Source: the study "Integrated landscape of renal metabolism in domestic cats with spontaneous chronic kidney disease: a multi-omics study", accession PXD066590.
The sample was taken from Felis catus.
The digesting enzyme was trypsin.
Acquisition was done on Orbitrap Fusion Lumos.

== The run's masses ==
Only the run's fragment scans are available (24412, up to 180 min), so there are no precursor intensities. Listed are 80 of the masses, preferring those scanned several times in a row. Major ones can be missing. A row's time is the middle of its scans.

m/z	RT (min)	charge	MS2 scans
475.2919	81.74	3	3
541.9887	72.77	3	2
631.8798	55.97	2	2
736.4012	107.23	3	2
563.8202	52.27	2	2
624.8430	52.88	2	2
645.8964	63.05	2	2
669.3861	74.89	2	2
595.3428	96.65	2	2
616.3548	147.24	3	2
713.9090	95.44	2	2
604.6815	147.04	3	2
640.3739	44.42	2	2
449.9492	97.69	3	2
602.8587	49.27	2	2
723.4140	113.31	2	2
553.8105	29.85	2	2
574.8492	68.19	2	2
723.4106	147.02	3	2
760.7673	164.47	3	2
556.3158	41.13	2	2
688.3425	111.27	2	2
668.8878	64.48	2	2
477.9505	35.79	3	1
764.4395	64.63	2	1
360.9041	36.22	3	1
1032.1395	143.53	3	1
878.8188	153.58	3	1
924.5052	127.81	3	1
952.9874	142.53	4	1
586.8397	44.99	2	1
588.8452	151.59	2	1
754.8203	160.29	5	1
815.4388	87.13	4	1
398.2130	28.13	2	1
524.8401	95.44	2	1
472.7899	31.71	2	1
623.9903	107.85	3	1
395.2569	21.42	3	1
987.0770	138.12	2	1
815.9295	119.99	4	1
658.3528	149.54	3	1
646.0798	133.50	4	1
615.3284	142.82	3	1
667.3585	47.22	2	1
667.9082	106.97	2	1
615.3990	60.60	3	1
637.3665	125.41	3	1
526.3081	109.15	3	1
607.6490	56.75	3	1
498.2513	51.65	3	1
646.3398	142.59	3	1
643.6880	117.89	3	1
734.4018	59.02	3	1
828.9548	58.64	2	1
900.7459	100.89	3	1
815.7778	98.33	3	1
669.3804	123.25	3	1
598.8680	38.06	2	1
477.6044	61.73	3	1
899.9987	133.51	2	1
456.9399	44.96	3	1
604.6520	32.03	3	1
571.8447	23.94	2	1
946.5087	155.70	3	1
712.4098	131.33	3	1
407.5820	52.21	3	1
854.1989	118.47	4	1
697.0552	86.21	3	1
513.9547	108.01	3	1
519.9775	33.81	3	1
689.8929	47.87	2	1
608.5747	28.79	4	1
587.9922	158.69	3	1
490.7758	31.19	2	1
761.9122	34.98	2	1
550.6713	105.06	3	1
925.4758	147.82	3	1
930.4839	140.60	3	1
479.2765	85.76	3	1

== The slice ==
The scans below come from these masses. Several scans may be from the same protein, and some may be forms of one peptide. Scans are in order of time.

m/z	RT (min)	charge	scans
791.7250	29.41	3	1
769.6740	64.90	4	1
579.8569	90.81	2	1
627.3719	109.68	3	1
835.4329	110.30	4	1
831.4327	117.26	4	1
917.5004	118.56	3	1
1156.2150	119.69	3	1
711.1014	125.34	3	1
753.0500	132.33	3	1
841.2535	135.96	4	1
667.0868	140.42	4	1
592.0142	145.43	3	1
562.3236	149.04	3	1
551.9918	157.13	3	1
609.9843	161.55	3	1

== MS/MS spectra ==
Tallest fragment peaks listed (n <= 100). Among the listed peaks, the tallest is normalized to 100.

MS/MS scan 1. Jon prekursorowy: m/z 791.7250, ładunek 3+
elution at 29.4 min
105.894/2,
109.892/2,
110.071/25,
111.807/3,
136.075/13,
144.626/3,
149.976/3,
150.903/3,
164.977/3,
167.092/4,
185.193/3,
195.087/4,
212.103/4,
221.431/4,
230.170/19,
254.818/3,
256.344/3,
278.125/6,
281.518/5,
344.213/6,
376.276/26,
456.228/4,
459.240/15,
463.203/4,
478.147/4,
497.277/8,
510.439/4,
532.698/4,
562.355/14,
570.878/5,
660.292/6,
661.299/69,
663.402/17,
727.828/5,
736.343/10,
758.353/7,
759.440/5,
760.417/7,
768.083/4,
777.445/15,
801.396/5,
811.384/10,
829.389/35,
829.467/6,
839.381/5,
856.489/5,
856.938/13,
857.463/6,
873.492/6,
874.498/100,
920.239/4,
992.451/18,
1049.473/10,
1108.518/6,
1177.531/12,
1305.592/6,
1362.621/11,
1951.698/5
Shortlist: {"[TMT6plex]-NDSDPAYGQQGHPNTWK[TMT6plex]": "high"}
Source protein: LIM zinc-binding domain-containing protein (LPP, A0ABI8AAJ6)
Peak identities: imm. H = 110.071, imm. Y = 136.075, int(GH-CO) = 167.092, int(GH) = 195.087, int(PN) = 212.103, intact tag = 230.170, b1 = 344.213, y1 = 376.276, b2 = 459.240, y6-H2O 2+ = 497.277, y2 = 562.355, b4 = 661.299, y3 = 663.402, b5 = 758.353, y4-H2O = 759.440, y4-NH3 = 760.417, y4 = 777.445, a6 = 801.396, b6-H2O = 811.384, b6 = 829.389, y5-H2O = 856.489, y13 2+ = 856.938, y5-NH3 = 857.463, y5 = 874.498, b7 = 992.451, b8 = 1049.473, b9 = 1177.531, b10 = 1305.592, b11 = 1362.621

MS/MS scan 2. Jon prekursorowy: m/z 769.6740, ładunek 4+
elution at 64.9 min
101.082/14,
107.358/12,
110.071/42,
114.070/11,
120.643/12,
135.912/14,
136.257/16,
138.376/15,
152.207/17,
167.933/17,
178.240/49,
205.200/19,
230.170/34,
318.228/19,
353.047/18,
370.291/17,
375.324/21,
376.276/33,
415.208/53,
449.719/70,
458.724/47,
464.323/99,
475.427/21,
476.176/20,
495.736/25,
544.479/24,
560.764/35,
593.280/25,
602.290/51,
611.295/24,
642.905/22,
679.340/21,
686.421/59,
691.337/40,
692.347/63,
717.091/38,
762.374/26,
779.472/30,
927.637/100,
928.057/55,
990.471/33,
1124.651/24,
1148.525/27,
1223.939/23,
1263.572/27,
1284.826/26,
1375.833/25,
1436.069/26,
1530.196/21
Shortlist: {"[TMT6plex]-METTHSFGTPSISVSTQQPPK[TMT6plex]K[TMT6plex]": "fairly high"}
Source protein: LIM zinc-binding domain-containing protein (LPP, A0ABI8AAJ6)
Peak identities: imm. H = 110.071, intact tag = 230.170, y1 = 376.276, b5 2+ = 415.208, b6-H2O 2+ = 449.719, b6 2+ = 458.724, y4 2+ = 464.323, b8 2+ = 560.764, b9-H2O 2+ = 602.290, b9 2+ = 611.295, y7 2+ = 642.905, y8 2+ = 686.421, b4 = 692.347, y10 2+ = 779.472, y4 = 927.637, y13 2+ = 928.057

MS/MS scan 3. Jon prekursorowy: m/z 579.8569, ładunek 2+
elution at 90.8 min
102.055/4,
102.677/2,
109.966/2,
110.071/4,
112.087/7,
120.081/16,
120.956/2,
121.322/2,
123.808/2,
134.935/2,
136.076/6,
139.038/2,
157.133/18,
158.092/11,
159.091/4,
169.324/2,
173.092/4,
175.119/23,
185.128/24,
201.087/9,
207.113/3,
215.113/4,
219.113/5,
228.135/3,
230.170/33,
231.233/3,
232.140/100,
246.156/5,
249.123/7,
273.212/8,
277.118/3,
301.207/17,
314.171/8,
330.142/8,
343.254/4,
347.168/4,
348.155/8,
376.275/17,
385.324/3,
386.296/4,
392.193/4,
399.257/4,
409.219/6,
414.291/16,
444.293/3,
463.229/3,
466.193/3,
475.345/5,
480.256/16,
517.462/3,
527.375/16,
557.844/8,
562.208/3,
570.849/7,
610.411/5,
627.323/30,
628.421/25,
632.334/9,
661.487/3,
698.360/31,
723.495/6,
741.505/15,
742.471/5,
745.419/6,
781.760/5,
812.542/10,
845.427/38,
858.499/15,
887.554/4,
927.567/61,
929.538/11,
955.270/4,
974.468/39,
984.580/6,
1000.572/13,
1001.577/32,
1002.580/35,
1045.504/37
Shortlist: {"[TMT6plex]-ALLTLADGR": "high"}
Source protein: Annexin (ANXA3, A0ABI7ZDA7)
Peak identities: imm. R-NH3 = 112.087, int(LA-CO) = 157.133, y1-NH3 = 158.092, y1 = 175.119, int(LA) = 185.128, y2-NH3 = 215.113, intact tag = 230.170, y2 = 232.140, a1 = 273.212, b1 = 301.207, y3-NH3 = 330.142, y3 = 347.168, a2 = 386.296, int(LTLA) = 399.257, b2 = 414.291, b3 = 527.375, precursor-H2O 2+ = 570.849, b4-H2O = 610.411, b4 = 628.421, y6 = 632.334, b5-H2O = 723.495, b5 = 741.505, y7 = 745.419, b6 = 812.542, y8 = 858.499, b7 = 927.567

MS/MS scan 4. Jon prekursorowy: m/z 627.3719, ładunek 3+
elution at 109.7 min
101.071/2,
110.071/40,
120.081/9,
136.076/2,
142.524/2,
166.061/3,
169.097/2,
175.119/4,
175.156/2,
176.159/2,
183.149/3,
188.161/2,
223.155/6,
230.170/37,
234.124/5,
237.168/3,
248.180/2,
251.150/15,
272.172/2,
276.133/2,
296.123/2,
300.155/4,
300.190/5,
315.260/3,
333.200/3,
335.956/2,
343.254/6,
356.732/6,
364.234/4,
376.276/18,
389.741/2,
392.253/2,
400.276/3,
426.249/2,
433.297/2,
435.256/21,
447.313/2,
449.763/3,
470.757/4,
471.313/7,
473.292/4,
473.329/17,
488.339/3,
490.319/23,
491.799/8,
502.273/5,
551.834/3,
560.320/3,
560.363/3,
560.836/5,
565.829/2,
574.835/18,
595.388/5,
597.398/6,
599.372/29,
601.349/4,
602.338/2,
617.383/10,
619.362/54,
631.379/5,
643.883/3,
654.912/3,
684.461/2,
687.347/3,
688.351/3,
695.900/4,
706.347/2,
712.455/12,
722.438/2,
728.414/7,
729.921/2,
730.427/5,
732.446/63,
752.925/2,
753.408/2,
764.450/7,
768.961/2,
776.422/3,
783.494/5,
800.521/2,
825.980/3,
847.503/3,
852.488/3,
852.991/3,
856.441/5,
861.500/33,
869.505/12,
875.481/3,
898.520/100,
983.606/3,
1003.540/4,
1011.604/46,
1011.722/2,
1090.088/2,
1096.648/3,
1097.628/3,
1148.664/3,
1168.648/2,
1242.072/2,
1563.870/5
Shortlist: {"[TMT6plex]-LGAQLADLHLENK[TMT6plex]": "high"}
Source protein: protein-ribulosamine 3-kinase (FN3KRP, A0ABI7WIG1)
Peak identities: imm. Q = 101.071, imm. H = 110.071, int(LH-CO) = 223.155, intact tag = 230.170, int(LH) = 251.150, int(LAD) = 300.155, a1 = 315.260, b1 = 343.254, int(LHL) = 364.234, y1 = 376.276, b2 = 400.276, y5-H2O 2+ = 426.249, y5 2+ = 435.256, b3 = 471.313, y2-NH3 = 473.292, y2 = 490.319, y6 2+ = 491.799, b9-H2O 2+ = 565.829, b9 2+ = 574.835, b4 = 599.372, y3-H2O = 601.349, y3-NH3 = 602.338, y3 = 619.362, b10 2+ = 631.379, a5 = 684.461, b11 2+ = 695.900, b5 = 712.455, y4 = 732.446, b12 2+ = 752.925, b6 = 783.494, y5 = 869.505, b7 = 898.520, a8 = 983.606, b8 = 1011.604, b9 = 1148.664, y8 = 1168.648

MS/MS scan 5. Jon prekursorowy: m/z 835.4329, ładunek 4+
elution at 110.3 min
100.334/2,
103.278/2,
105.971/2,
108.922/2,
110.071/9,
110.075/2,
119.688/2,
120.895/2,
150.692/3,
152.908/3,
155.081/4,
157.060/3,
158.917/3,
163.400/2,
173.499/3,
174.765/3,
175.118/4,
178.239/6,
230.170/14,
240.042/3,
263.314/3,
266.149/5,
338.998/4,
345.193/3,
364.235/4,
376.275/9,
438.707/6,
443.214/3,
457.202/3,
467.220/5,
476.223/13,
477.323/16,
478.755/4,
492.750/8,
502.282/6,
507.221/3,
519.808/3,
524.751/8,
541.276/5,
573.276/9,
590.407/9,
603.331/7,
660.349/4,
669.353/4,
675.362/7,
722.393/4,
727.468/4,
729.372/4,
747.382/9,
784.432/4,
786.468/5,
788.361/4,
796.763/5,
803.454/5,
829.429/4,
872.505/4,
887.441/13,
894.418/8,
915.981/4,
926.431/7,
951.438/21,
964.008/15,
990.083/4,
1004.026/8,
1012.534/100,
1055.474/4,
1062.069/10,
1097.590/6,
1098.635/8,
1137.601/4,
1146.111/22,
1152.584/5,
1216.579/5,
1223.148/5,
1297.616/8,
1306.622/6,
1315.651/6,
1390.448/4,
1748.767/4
Shortlist: {"[TMT6plex]-SGQTGSM[Oxidation]GPPAVPPSFRPEDELEHLTK[TMT6plex]": "high"}
Source protein: LIM zinc-binding domain-containing protein (LPP, A0ABI8AAJ6)
Peak identities: imm. H = 110.071, int(GP) = 155.081, intact tag = 230.170, int(PPA) = 266.149, y4 2+ = 364.235, y1 = 376.275, y2 = 477.323, b3 = 502.282, y3 = 590.407, b4 = 603.331, b5 = 660.349, y15 3+ = 675.362, y4 = 727.468, b6-H2O = 729.372, b6 = 747.382, y19 3+ = 796.763, b8-CH4SO = 887.441, b7 = 894.418, b8 = 951.438, y14 2+ = 964.008, y15-NH3 2+ = 1004.026, y15 2+ = 1012.534, y16 2+ = 1062.069, y17 2+ = 1097.590, y7 = 1098.635, y18-NH3 2+ = 1137.601, y18 2+ = 1146.111, b11-CH4SO = 1152.584, b11 = 1216.579, y20 2+ = 1223.148, b23 2+ = 1306.622, b12 = 1315.651

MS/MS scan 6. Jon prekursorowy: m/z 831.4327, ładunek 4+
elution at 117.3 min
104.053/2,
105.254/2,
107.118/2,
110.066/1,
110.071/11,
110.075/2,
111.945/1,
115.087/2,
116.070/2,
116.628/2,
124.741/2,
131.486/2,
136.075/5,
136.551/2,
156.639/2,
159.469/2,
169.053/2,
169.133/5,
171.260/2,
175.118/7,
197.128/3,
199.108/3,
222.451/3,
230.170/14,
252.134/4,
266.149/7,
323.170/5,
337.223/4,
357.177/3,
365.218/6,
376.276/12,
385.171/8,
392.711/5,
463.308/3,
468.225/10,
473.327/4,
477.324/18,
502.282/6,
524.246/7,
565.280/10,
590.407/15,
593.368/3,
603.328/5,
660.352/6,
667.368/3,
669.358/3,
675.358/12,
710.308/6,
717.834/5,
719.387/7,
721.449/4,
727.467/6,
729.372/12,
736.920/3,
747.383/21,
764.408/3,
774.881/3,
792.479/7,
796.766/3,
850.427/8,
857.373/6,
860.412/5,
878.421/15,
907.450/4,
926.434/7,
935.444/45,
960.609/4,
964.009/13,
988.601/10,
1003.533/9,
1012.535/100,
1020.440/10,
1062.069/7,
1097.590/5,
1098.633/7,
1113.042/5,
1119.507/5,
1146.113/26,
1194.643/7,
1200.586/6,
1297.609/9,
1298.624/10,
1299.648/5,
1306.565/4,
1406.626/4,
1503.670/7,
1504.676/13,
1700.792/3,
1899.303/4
Compared with scan 5, this peptide measures about 16.00 Da lighter. Recurring here: that scan's y7, y14 2+, y15 2+, y15 3+, y16 2+, y17 2+, y18 2+ and y19 3+. Moved by the same mass, divided by the ion's charge: scan 5's b7 to 878.421, b8 to 935.444, b11 to 1200.586, b12 to 1299.648, b23 2+ to 1298.624.
Shortlist: {"[TMT6plex]-SGQTGSMGPPAVPPSFRPEDELEHLTK[TMT6plex]": "high"}
Source protein: LIM zinc-binding domain-containing protein (LPP, A0ABI8AAJ6)
Peak identities: imm. M = 104.053, imm. H = 110.071, int(VP-CO) = 169.133, int(VP) = 197.128, intact tag = 230.170, int(GPP) = 252.134, int(PPA) = 266.149, int(GPPA) = 323.170, int(PPAV) = 365.218, y1 = 376.276, y2 = 477.324, b3 = 502.282, y3 = 590.407, b4 = 603.328, b5 = 660.352, y15 3+ = 675.358, a6 = 719.387, y4 = 727.467, b6-H2O = 729.372, b6 = 747.383, y18 3+ = 764.408, y19 3+ = 796.766, a7 = 850.427, b7-H2O = 860.412, b7 = 878.421, a8 = 907.450, b8 = 935.444, y14 2+ = 964.009, y15-H2O 2+ = 1003.533, y15 2+ = 1012.535, y16 2+ = 1062.069, y17 2+ = 1097.590, y7 = 1098.633, b20 2+ = 1113.042, y18 2+ = 1146.113, y19 2+ = 1194.643, b11 = 1200.586, b23 2+ = 1298.624, b12 = 1299.648

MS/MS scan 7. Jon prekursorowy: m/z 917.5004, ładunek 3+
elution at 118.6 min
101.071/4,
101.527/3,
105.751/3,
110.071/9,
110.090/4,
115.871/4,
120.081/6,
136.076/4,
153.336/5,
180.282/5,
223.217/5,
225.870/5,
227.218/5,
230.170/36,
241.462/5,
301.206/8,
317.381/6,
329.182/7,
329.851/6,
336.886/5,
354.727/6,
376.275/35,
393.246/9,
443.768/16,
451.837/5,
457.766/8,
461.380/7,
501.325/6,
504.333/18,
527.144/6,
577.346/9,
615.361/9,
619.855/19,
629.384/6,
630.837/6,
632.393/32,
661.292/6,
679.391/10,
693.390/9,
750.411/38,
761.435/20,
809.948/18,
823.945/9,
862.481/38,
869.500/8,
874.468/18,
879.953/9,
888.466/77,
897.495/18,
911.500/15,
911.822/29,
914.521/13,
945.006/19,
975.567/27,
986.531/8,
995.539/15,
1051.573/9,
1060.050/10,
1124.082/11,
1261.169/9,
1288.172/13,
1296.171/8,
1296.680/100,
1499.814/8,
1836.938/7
Shortlist: {"[TMT6plex]-ASLQREPGLGFNFELTEQQK[TMT6plex]": "high"}
Source protein: Medium-chain specific acyl-CoA dehydrogenase, mitochondrial (ALDH1A3, A0ABI7Y1A1)
Peak identities: imm. Q = 101.071, imm. F = 120.081, intact tag = 230.170, b1 = 301.206, int(SLQ) = 329.182, y1 = 376.275, b5 2+ = 393.246, b6 2+ = 457.766, b3 = 501.325, y2 = 504.333, y3-NH3 = 615.361, b10 2+ = 619.855, b4 = 629.384, y3 = 632.393, b11 2+ = 693.390, b12 2+ = 750.411, y4 = 761.435, b13 2+ = 823.945, y5 = 862.481, b14-NH3 2+ = 879.953, b14 2+ = 888.466, b6-NH3 = 897.495, precursor-H2O 3+ = 911.500, precursor-NH3 3+ = 911.822, b6 = 914.521, b15 2+ = 945.006, y6 = 975.567, b16-H2O 2+ = 986.531, b16 2+ = 995.539, b8-NH3 = 1051.573, b17 2+ = 1060.050, b18 2+ = 1124.082, b12 = 1499.814

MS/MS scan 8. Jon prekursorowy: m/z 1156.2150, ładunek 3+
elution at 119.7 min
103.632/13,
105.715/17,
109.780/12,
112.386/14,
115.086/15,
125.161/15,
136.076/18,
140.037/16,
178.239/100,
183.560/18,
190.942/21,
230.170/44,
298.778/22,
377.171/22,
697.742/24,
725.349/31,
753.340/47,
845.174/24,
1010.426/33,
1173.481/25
Shortlist: {"[TMT6plex]-AYC[Carbamidomethyl]EPC[Carbamidomethyl]YINTLEQC[Carbamidomethyl]SVC[Carbamidomethyl]SK[TMT6plex]PIMER": "low"}
Source protein: LIM zinc-binding domain-containing protein (LPP, A0ABI8AAJ6), if the peptide is right
Peak identities: imm. Y = 136.076, intact tag = 230.170, a4 = 725.349, b4 = 753.340, b6 = 1010.426, b7 = 1173.481

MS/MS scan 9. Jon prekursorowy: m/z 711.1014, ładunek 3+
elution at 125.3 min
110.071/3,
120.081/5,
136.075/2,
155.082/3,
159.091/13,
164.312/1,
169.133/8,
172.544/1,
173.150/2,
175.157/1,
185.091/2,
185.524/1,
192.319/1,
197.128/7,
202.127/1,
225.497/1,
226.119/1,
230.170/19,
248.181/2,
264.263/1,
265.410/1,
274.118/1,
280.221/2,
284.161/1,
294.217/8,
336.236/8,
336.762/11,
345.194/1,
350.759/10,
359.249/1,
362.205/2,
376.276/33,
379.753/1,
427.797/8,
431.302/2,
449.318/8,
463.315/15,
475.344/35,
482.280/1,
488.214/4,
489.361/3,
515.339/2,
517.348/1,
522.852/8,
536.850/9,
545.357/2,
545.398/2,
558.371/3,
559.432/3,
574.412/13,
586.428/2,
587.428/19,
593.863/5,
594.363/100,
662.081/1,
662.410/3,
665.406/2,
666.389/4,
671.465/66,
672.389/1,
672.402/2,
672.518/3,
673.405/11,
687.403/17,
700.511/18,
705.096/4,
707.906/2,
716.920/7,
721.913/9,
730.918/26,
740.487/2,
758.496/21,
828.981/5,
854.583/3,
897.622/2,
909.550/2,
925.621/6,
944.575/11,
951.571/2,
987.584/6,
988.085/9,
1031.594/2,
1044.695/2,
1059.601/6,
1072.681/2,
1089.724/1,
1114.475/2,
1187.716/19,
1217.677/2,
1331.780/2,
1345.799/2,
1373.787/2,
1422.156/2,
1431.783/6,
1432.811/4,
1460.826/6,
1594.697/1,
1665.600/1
Shortlist: {"[TMT6plex]-K[TMT6plex]IPGAFDWSPVVK[TMT6plex]": "high"}
Source protein: Nicotinamide N-methyltransferase (NNMT, A0ABI7ZDY4)
Peak identities: imm. F = 120.081, int(PG) = 155.082, imm. W = 159.091, int(PV-CO) = 169.133, int(SP) = 185.091, int(PV) = 197.128, int(PGA) = 226.119, intact tag = 230.170, int(WS) = 274.118, int(SPV) = 284.161, b1 2+ = 294.217, y4 2+ = 336.236, b2 2+ = 350.759, y1-NH3 = 359.249, y1 = 376.276, y5 2+ = 379.753, b4 2+ = 427.797, b5 2+ = 463.315, y2 = 475.344, int(PGAFD) = 488.214, b6 2+ = 536.850, a1 = 559.432, y3 = 574.412, b1 = 587.428, b7 2+ = 594.363, y4 = 671.465, a2 = 672.518, b8 2+ = 687.403, b2 = 700.511, precursor-H2O 3+ = 705.096, b9-H2O 2+ = 721.913, b9 2+ = 730.918, y5-H2O = 740.487, y5 = 758.496, b11 2+ = 828.981, b4 = 854.583, a5 = 897.622, b5 = 925.621, y6 = 944.575, a6 = 1044.695, y7 = 1059.601, b6 = 1072.681, b7 = 1187.716, a8 = 1345.799, b8 = 1373.787, y11 = 1431.783, b9 = 1460.826

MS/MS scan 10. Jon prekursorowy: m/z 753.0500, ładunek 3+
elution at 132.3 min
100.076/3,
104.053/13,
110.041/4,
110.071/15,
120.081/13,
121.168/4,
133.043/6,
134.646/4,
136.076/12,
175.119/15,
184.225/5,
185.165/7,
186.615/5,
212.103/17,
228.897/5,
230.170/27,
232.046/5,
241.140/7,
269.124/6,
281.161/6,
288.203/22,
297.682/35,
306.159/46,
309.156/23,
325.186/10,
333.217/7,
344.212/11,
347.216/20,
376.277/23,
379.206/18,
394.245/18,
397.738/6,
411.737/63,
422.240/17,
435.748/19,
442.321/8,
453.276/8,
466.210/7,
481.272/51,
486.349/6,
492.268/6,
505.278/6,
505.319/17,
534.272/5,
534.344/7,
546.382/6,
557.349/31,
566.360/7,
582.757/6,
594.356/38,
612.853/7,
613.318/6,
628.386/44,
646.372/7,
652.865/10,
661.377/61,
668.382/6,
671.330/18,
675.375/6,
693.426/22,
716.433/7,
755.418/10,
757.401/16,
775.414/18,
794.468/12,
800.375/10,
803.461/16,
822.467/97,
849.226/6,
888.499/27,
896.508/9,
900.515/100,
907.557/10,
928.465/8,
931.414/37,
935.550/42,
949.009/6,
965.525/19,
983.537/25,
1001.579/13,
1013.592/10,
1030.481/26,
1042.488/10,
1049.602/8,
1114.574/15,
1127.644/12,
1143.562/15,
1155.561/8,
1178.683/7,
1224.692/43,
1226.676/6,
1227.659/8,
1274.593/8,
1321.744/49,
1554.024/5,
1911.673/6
Shortlist: {"[TMT6plex]-VLDAPGGGSMLVMEHLDMR": "high"}
Source protein: protein-ribulosamine 3-kinase (FN3KRP, A0ABI7WIG1)
Peak identities: imm. M = 104.053, imm. H = 110.071, y1 = 175.119, int(PGG) = 212.103, intact tag = 230.170, int(PGGG) = 269.124, y2 = 306.159, b2 = 442.321, y7 2+ = 466.210, y4 = 534.272, b3 = 557.349, b4 = 628.386, y5 = 671.330, y6 = 800.375, b8 = 896.508, y7 = 931.414, b9-H2O = 965.525, b9 = 983.537, y8 = 1030.481, b10 = 1114.574, y9 = 1143.562, b11 = 1227.659, y10 = 1274.593
Likely also present: [TMT6plex]-NHLVEIPPNLPSSLVELR, 3+, precursor 752.77. Ions: y2 = 288.203, b2 = 481.272, b3 = 594.356, b4 = 693.426, y6 = 716.433, y7 = 803.461, b5 = 822.467, y8 = 900.515, b6 = 935.550, y10 = 1127.644, y11 = 1224.692, y12 = 1321.744

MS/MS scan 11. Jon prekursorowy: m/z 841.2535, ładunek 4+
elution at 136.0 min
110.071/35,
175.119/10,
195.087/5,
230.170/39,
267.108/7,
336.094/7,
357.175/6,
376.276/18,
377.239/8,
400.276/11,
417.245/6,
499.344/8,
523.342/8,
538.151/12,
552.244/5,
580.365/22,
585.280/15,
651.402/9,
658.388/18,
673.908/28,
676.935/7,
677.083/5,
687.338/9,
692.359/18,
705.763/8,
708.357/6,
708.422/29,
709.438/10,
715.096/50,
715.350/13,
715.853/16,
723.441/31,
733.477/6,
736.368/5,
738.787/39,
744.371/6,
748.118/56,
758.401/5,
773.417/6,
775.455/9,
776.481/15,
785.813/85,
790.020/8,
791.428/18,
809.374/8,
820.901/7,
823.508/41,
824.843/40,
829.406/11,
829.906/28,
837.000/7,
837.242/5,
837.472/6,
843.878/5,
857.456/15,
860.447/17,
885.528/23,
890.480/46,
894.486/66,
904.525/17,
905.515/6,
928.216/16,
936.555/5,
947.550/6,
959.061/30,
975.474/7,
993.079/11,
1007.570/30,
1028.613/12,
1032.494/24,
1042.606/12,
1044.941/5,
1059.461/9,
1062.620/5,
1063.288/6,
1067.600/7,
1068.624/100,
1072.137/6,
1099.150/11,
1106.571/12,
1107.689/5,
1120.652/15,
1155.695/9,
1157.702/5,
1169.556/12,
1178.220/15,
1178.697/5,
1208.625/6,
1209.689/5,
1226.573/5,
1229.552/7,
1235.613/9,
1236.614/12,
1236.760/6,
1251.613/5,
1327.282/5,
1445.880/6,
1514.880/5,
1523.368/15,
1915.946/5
Shortlist: {"[TMT6plex]-GIVFEDVK[TMT6plex]VPK[TMT6plex]ENVLIGEGAGFK[TMT6plex]": "high"}
Source protein: Medium-chain specific acyl-CoA dehydrogenase, mitochondrial (ALDH1A3, A0ABI7Y1A1)
Peak identities: intact tag = 230.170, int(IGEG) = 357.175, y1 = 376.276, b2 = 400.276, b3 = 499.344, y2 = 523.342, y3 = 580.365, y4 = 651.402, y11-H2O 2+ = 658.388, b8 2+ = 673.908, b12 3+ = 677.083, y5 = 708.422, b13 3+ = 715.096, b9 2+ = 723.441, b14 3+ = 748.118, b5 = 775.455, b15 3+ = 785.813, b16 3+ = 823.508, y17 3+ = 824.843, precursor-NH3 4+ = 837.000, y6 = 837.472, b18 3+ = 885.528, b6 = 890.480, y7 = 894.486, b20 3+ = 928.216, y14 2+ = 959.061, y8 = 1007.570, b13 2+ = 1072.137, y9 = 1120.652, b15 2+ = 1178.220, y17 2+ = 1236.760, b9 = 1445.880

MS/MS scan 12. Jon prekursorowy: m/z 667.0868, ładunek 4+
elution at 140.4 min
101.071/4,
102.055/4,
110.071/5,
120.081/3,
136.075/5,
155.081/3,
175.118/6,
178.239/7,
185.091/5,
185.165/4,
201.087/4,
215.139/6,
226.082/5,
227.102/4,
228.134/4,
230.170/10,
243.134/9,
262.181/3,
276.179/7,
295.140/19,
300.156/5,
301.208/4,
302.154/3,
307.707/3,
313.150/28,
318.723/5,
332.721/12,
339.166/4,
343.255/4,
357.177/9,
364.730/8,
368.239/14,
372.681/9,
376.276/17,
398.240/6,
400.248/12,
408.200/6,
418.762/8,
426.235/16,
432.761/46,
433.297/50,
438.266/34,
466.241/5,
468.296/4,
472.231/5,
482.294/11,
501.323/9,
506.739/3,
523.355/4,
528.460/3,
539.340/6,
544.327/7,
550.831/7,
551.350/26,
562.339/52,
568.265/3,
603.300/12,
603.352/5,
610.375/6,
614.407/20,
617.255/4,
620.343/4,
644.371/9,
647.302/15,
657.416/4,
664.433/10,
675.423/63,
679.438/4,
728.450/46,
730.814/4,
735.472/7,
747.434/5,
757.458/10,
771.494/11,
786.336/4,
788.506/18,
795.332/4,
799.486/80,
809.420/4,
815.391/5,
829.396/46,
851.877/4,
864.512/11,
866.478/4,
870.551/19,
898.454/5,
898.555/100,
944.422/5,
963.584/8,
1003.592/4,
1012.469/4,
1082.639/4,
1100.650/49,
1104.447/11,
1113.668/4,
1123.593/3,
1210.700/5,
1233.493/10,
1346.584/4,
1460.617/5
Shortlist: none found
Some peaks fit a peptide that may have been co-isolated: [TMT6plex]-AC[Carbamidomethyl]ADPAAGSVILLENLR, 3+, precursor 667.03. Ions: y1 = 175.118, y5 = 644.371, b4 = 647.302, y6 = 757.458, b6 = 815.391, y10 = 1113.668

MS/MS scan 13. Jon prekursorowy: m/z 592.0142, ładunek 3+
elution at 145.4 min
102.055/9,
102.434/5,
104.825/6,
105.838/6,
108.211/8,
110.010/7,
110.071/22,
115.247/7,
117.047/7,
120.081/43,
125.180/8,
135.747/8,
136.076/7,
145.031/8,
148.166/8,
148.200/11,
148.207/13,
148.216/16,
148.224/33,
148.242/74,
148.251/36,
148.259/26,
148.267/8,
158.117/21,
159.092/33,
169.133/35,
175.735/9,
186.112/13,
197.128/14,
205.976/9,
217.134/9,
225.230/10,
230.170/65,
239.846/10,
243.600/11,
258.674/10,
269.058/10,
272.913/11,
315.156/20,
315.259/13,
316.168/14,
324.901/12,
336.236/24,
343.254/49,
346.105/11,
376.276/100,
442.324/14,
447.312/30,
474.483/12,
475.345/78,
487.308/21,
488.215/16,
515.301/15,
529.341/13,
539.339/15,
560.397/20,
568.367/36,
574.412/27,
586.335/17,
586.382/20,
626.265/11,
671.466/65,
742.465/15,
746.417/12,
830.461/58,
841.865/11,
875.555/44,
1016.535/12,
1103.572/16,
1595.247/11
Compared with scan 9, this peptide measures about 357.26 Da lighter. Shared peaks include scan 9's y1, y2, y3, y4 and y4 2+. Moved by the same mass: that scan's b2 to 343.254 (b1 here), b5 to 568.367 (b4 here), b7 to 830.461 (b6 here), b8 to 1016.535 (b7 here), b9 to 1103.572 (b8 here).
Shortlist: {"[TMT6plex]-IPGAFDWSPVVK[TMT6plex]": "high"}
Source protein: Nicotinamide N-methyltransferase (NNMT, A0ABI7ZDY4)
Peak identities: imm. F = 120.081, imm. W = 159.092, intact tag = 230.170, a1 = 315.259, y4 2+ = 336.236, b1 = 343.254, y1 = 376.276, y2 = 475.345, int(PGAFD) = 488.215, b4 = 568.367, y3 = 574.412, precursor-NH3 3+ = 586.335, y4 = 671.466, b6 = 830.461, b7 = 1016.535, b8 = 1103.572

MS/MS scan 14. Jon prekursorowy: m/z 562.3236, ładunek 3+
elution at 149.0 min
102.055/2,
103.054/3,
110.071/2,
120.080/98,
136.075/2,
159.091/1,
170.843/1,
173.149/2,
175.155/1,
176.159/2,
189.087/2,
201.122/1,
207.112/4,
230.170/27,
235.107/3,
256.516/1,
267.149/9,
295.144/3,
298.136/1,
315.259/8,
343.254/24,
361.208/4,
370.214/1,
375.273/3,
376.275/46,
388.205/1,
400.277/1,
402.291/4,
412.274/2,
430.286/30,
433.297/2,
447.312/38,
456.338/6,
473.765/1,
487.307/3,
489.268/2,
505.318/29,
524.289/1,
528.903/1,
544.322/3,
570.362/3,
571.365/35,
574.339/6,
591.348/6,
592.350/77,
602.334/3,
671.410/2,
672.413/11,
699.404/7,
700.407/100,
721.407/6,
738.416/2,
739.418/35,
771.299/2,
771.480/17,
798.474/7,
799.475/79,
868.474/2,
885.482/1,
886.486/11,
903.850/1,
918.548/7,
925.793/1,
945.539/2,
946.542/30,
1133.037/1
Shortlist: {"[TMT6plex]-LLDEVFFSEK[TMT6plex]": "high"}
Source protein: Proteasome subunit alpha type (PSMA4, A0ABI7XE94)
Peak identities: imm. E = 102.055, imm. F = 120.080, int(FS-CO) = 207.112, intact tag = 230.170, int(FS) = 235.107, int(FF-CO) = 267.149, int(FF) = 295.144, a1 = 315.259, b1 = 343.254, y4-H2O 2+ = 361.208, y4 2+ = 370.214, y1 = 376.275, b2 = 456.338, y2-H2O = 487.307, y2 = 505.318, b3 = 571.365, y3-H2O = 574.339, y3 = 592.350, a4 = 672.413, b4 = 700.407, y4-H2O = 721.407, y4 = 739.418, a5 = 771.480, b5 = 799.475, y5-H2O = 868.474, y5 = 886.486, a6 = 918.548, b6 = 946.542

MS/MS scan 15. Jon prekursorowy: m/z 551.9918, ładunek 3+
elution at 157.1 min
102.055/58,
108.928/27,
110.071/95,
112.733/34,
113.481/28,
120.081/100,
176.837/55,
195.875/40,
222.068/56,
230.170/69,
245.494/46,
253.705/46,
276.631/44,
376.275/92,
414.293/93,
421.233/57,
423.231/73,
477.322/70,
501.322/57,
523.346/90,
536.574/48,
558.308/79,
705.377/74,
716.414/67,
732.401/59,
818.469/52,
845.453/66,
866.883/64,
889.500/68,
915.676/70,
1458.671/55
Shortlist: {"[TMT6plex]-VNDFLAEIFK[TMT6plex]": "high"}
Source protein: TOG domain-containing protein (CKAP5, A0ABI7XVF3)
Peak identities: imm. E = 102.055, imm. F = 120.081, intact tag = 230.170, y1 = 376.275, y2 = 523.346, b3 = 558.308, b4 = 705.377, b5 = 818.469, b6 = 889.500

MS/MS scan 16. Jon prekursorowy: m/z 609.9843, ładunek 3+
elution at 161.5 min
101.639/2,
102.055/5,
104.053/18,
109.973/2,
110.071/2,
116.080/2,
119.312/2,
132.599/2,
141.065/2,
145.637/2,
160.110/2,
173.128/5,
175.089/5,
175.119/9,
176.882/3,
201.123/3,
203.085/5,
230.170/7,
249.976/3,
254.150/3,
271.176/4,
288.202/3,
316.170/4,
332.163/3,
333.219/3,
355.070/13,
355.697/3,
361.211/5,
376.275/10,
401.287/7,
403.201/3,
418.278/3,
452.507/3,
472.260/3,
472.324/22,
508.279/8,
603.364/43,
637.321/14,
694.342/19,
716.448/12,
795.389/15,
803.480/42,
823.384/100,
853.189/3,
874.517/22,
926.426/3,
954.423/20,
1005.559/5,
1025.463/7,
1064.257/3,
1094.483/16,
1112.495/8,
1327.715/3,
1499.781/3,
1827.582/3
Shortlist: {"[TMT6plex]-MFEGEMASLMAILR": "high"}
Source protein: protein-ribulosamine 3-kinase (FN3KRP, A0ABI7WIG1)
Peak identities: imm. E = 102.055, imm. M = 104.053, int(SL-CO) = 173.128, int(MA-CO) = 175.089, y1 = 175.119, int(SL) = 201.123, int(MA) = 203.085, intact tag = 230.170, y2-NH3 = 271.176, y2 = 288.202, int(LMA) = 316.170, int(SLM) = 332.163, a1 = 333.219, b1 = 361.211, y3 = 401.287, int(MASL) = 403.201, y4 = 472.324, b2 = 508.279, y5 = 603.364, b3 = 637.321, b4 = 694.342, y6 = 716.448, a5 = 795.389, y7 = 803.480, b5 = 823.384, y8 = 874.517, a6 = 926.426, b6 = 954.423, y9 = 1005.559, b7 = 1025.463, b8-H2O = 1094.483, b8 = 1112.495

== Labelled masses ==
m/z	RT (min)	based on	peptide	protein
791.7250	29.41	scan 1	[TMT6plex]-NDSDPAYGQQGHPNTWK[TMT6plex]	LPP
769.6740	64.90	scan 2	[TMT6plex]-METTHSFGTPSISVSTQQPPK[TMT6plex]K[TMT6plex]	LPP
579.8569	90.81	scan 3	[TMT6plex]-ALLTLADGR	ANXA3
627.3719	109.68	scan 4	[TMT6plex]-LGAQLADLHLENK[TMT6plex]	FN3KRP
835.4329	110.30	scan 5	[TMT6plex]-SGQTGSM[Oxidation]GPPAVPPSFRPEDELEHLTK[TMT6plex]	LPP
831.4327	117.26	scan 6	[TMT6plex]-SGQTGSMGPPAVPPSFRPEDELEHLTK[TMT6plex]	LPP
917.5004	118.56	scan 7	[TMT6plex]-ASLQREPGLGFNFELTEQQK[TMT6plex]	ALDH1A3
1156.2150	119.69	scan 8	[TMT6plex]-AYC[Carbamidomethyl]EPC[Carbamidomethyl]YINTLEQC[Carbamidomethyl]SVC[Carbamidomethyl]SK[TMT6plex]PIMER (uncertain)	LPP, if the peptide is right
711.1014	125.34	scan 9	[TMT6plex]-K[TMT6plex]IPGAFDWSPVVK[TMT6plex]	NNMT
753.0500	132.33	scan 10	[TMT6plex]-VLDAPGGGSMLVMEHLDMR	FN3KRP
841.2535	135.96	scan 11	[TMT6plex]-GIVFEDVK[TMT6plex]VPK[TMT6plex]ENVLIGEGAGFK[TMT6plex]	ALDH1A3
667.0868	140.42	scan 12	unassigned	-
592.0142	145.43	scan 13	[TMT6plex]-IPGAFDWSPVVK[TMT6plex]	NNMT
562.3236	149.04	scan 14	[TMT6plex]-LLDEVFFSEK[TMT6plex]	PSMA4
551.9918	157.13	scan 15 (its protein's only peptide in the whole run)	[TMT6plex]-VNDFLAEIFK[TMT6plex]	CKAP5 (rests on one peptide)
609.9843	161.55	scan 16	[TMT6plex]-MFEGEMASLMAILR	FN3KRP

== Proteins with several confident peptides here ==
- Scans 1, 2, 5 and 6: 3 peptides of LIM zinc-binding domain-containing protein (LPP, A0ABI8AAJ6). These scans cover residues 46-67, 336-352 and 397-423 of its 637 residues. Scan 8 may belong here too.
- Scans 4, 10 and 16: 3 peptides of protein-ribulosamine 3-kinase (FN3KRP, A0ABI7WIG1). These scans cover residues 51-64, 76-94 and 103-115 of its 309 residues.
- Scans 7 and 11: 2 peptides of Medium-chain specific acyl-CoA dehydrogenase, mitochondrial (ALDH1A3, A0ABI7Y1A1). These scans cover residues 87-106 and 309-331 of its 481 residues.
- Scans 9 and 13: 2 peptides of Nicotinamide N-methyltransferase (NNMT, A0ABI7ZDY4). These scans cover residues 99-111 of its 263 residues.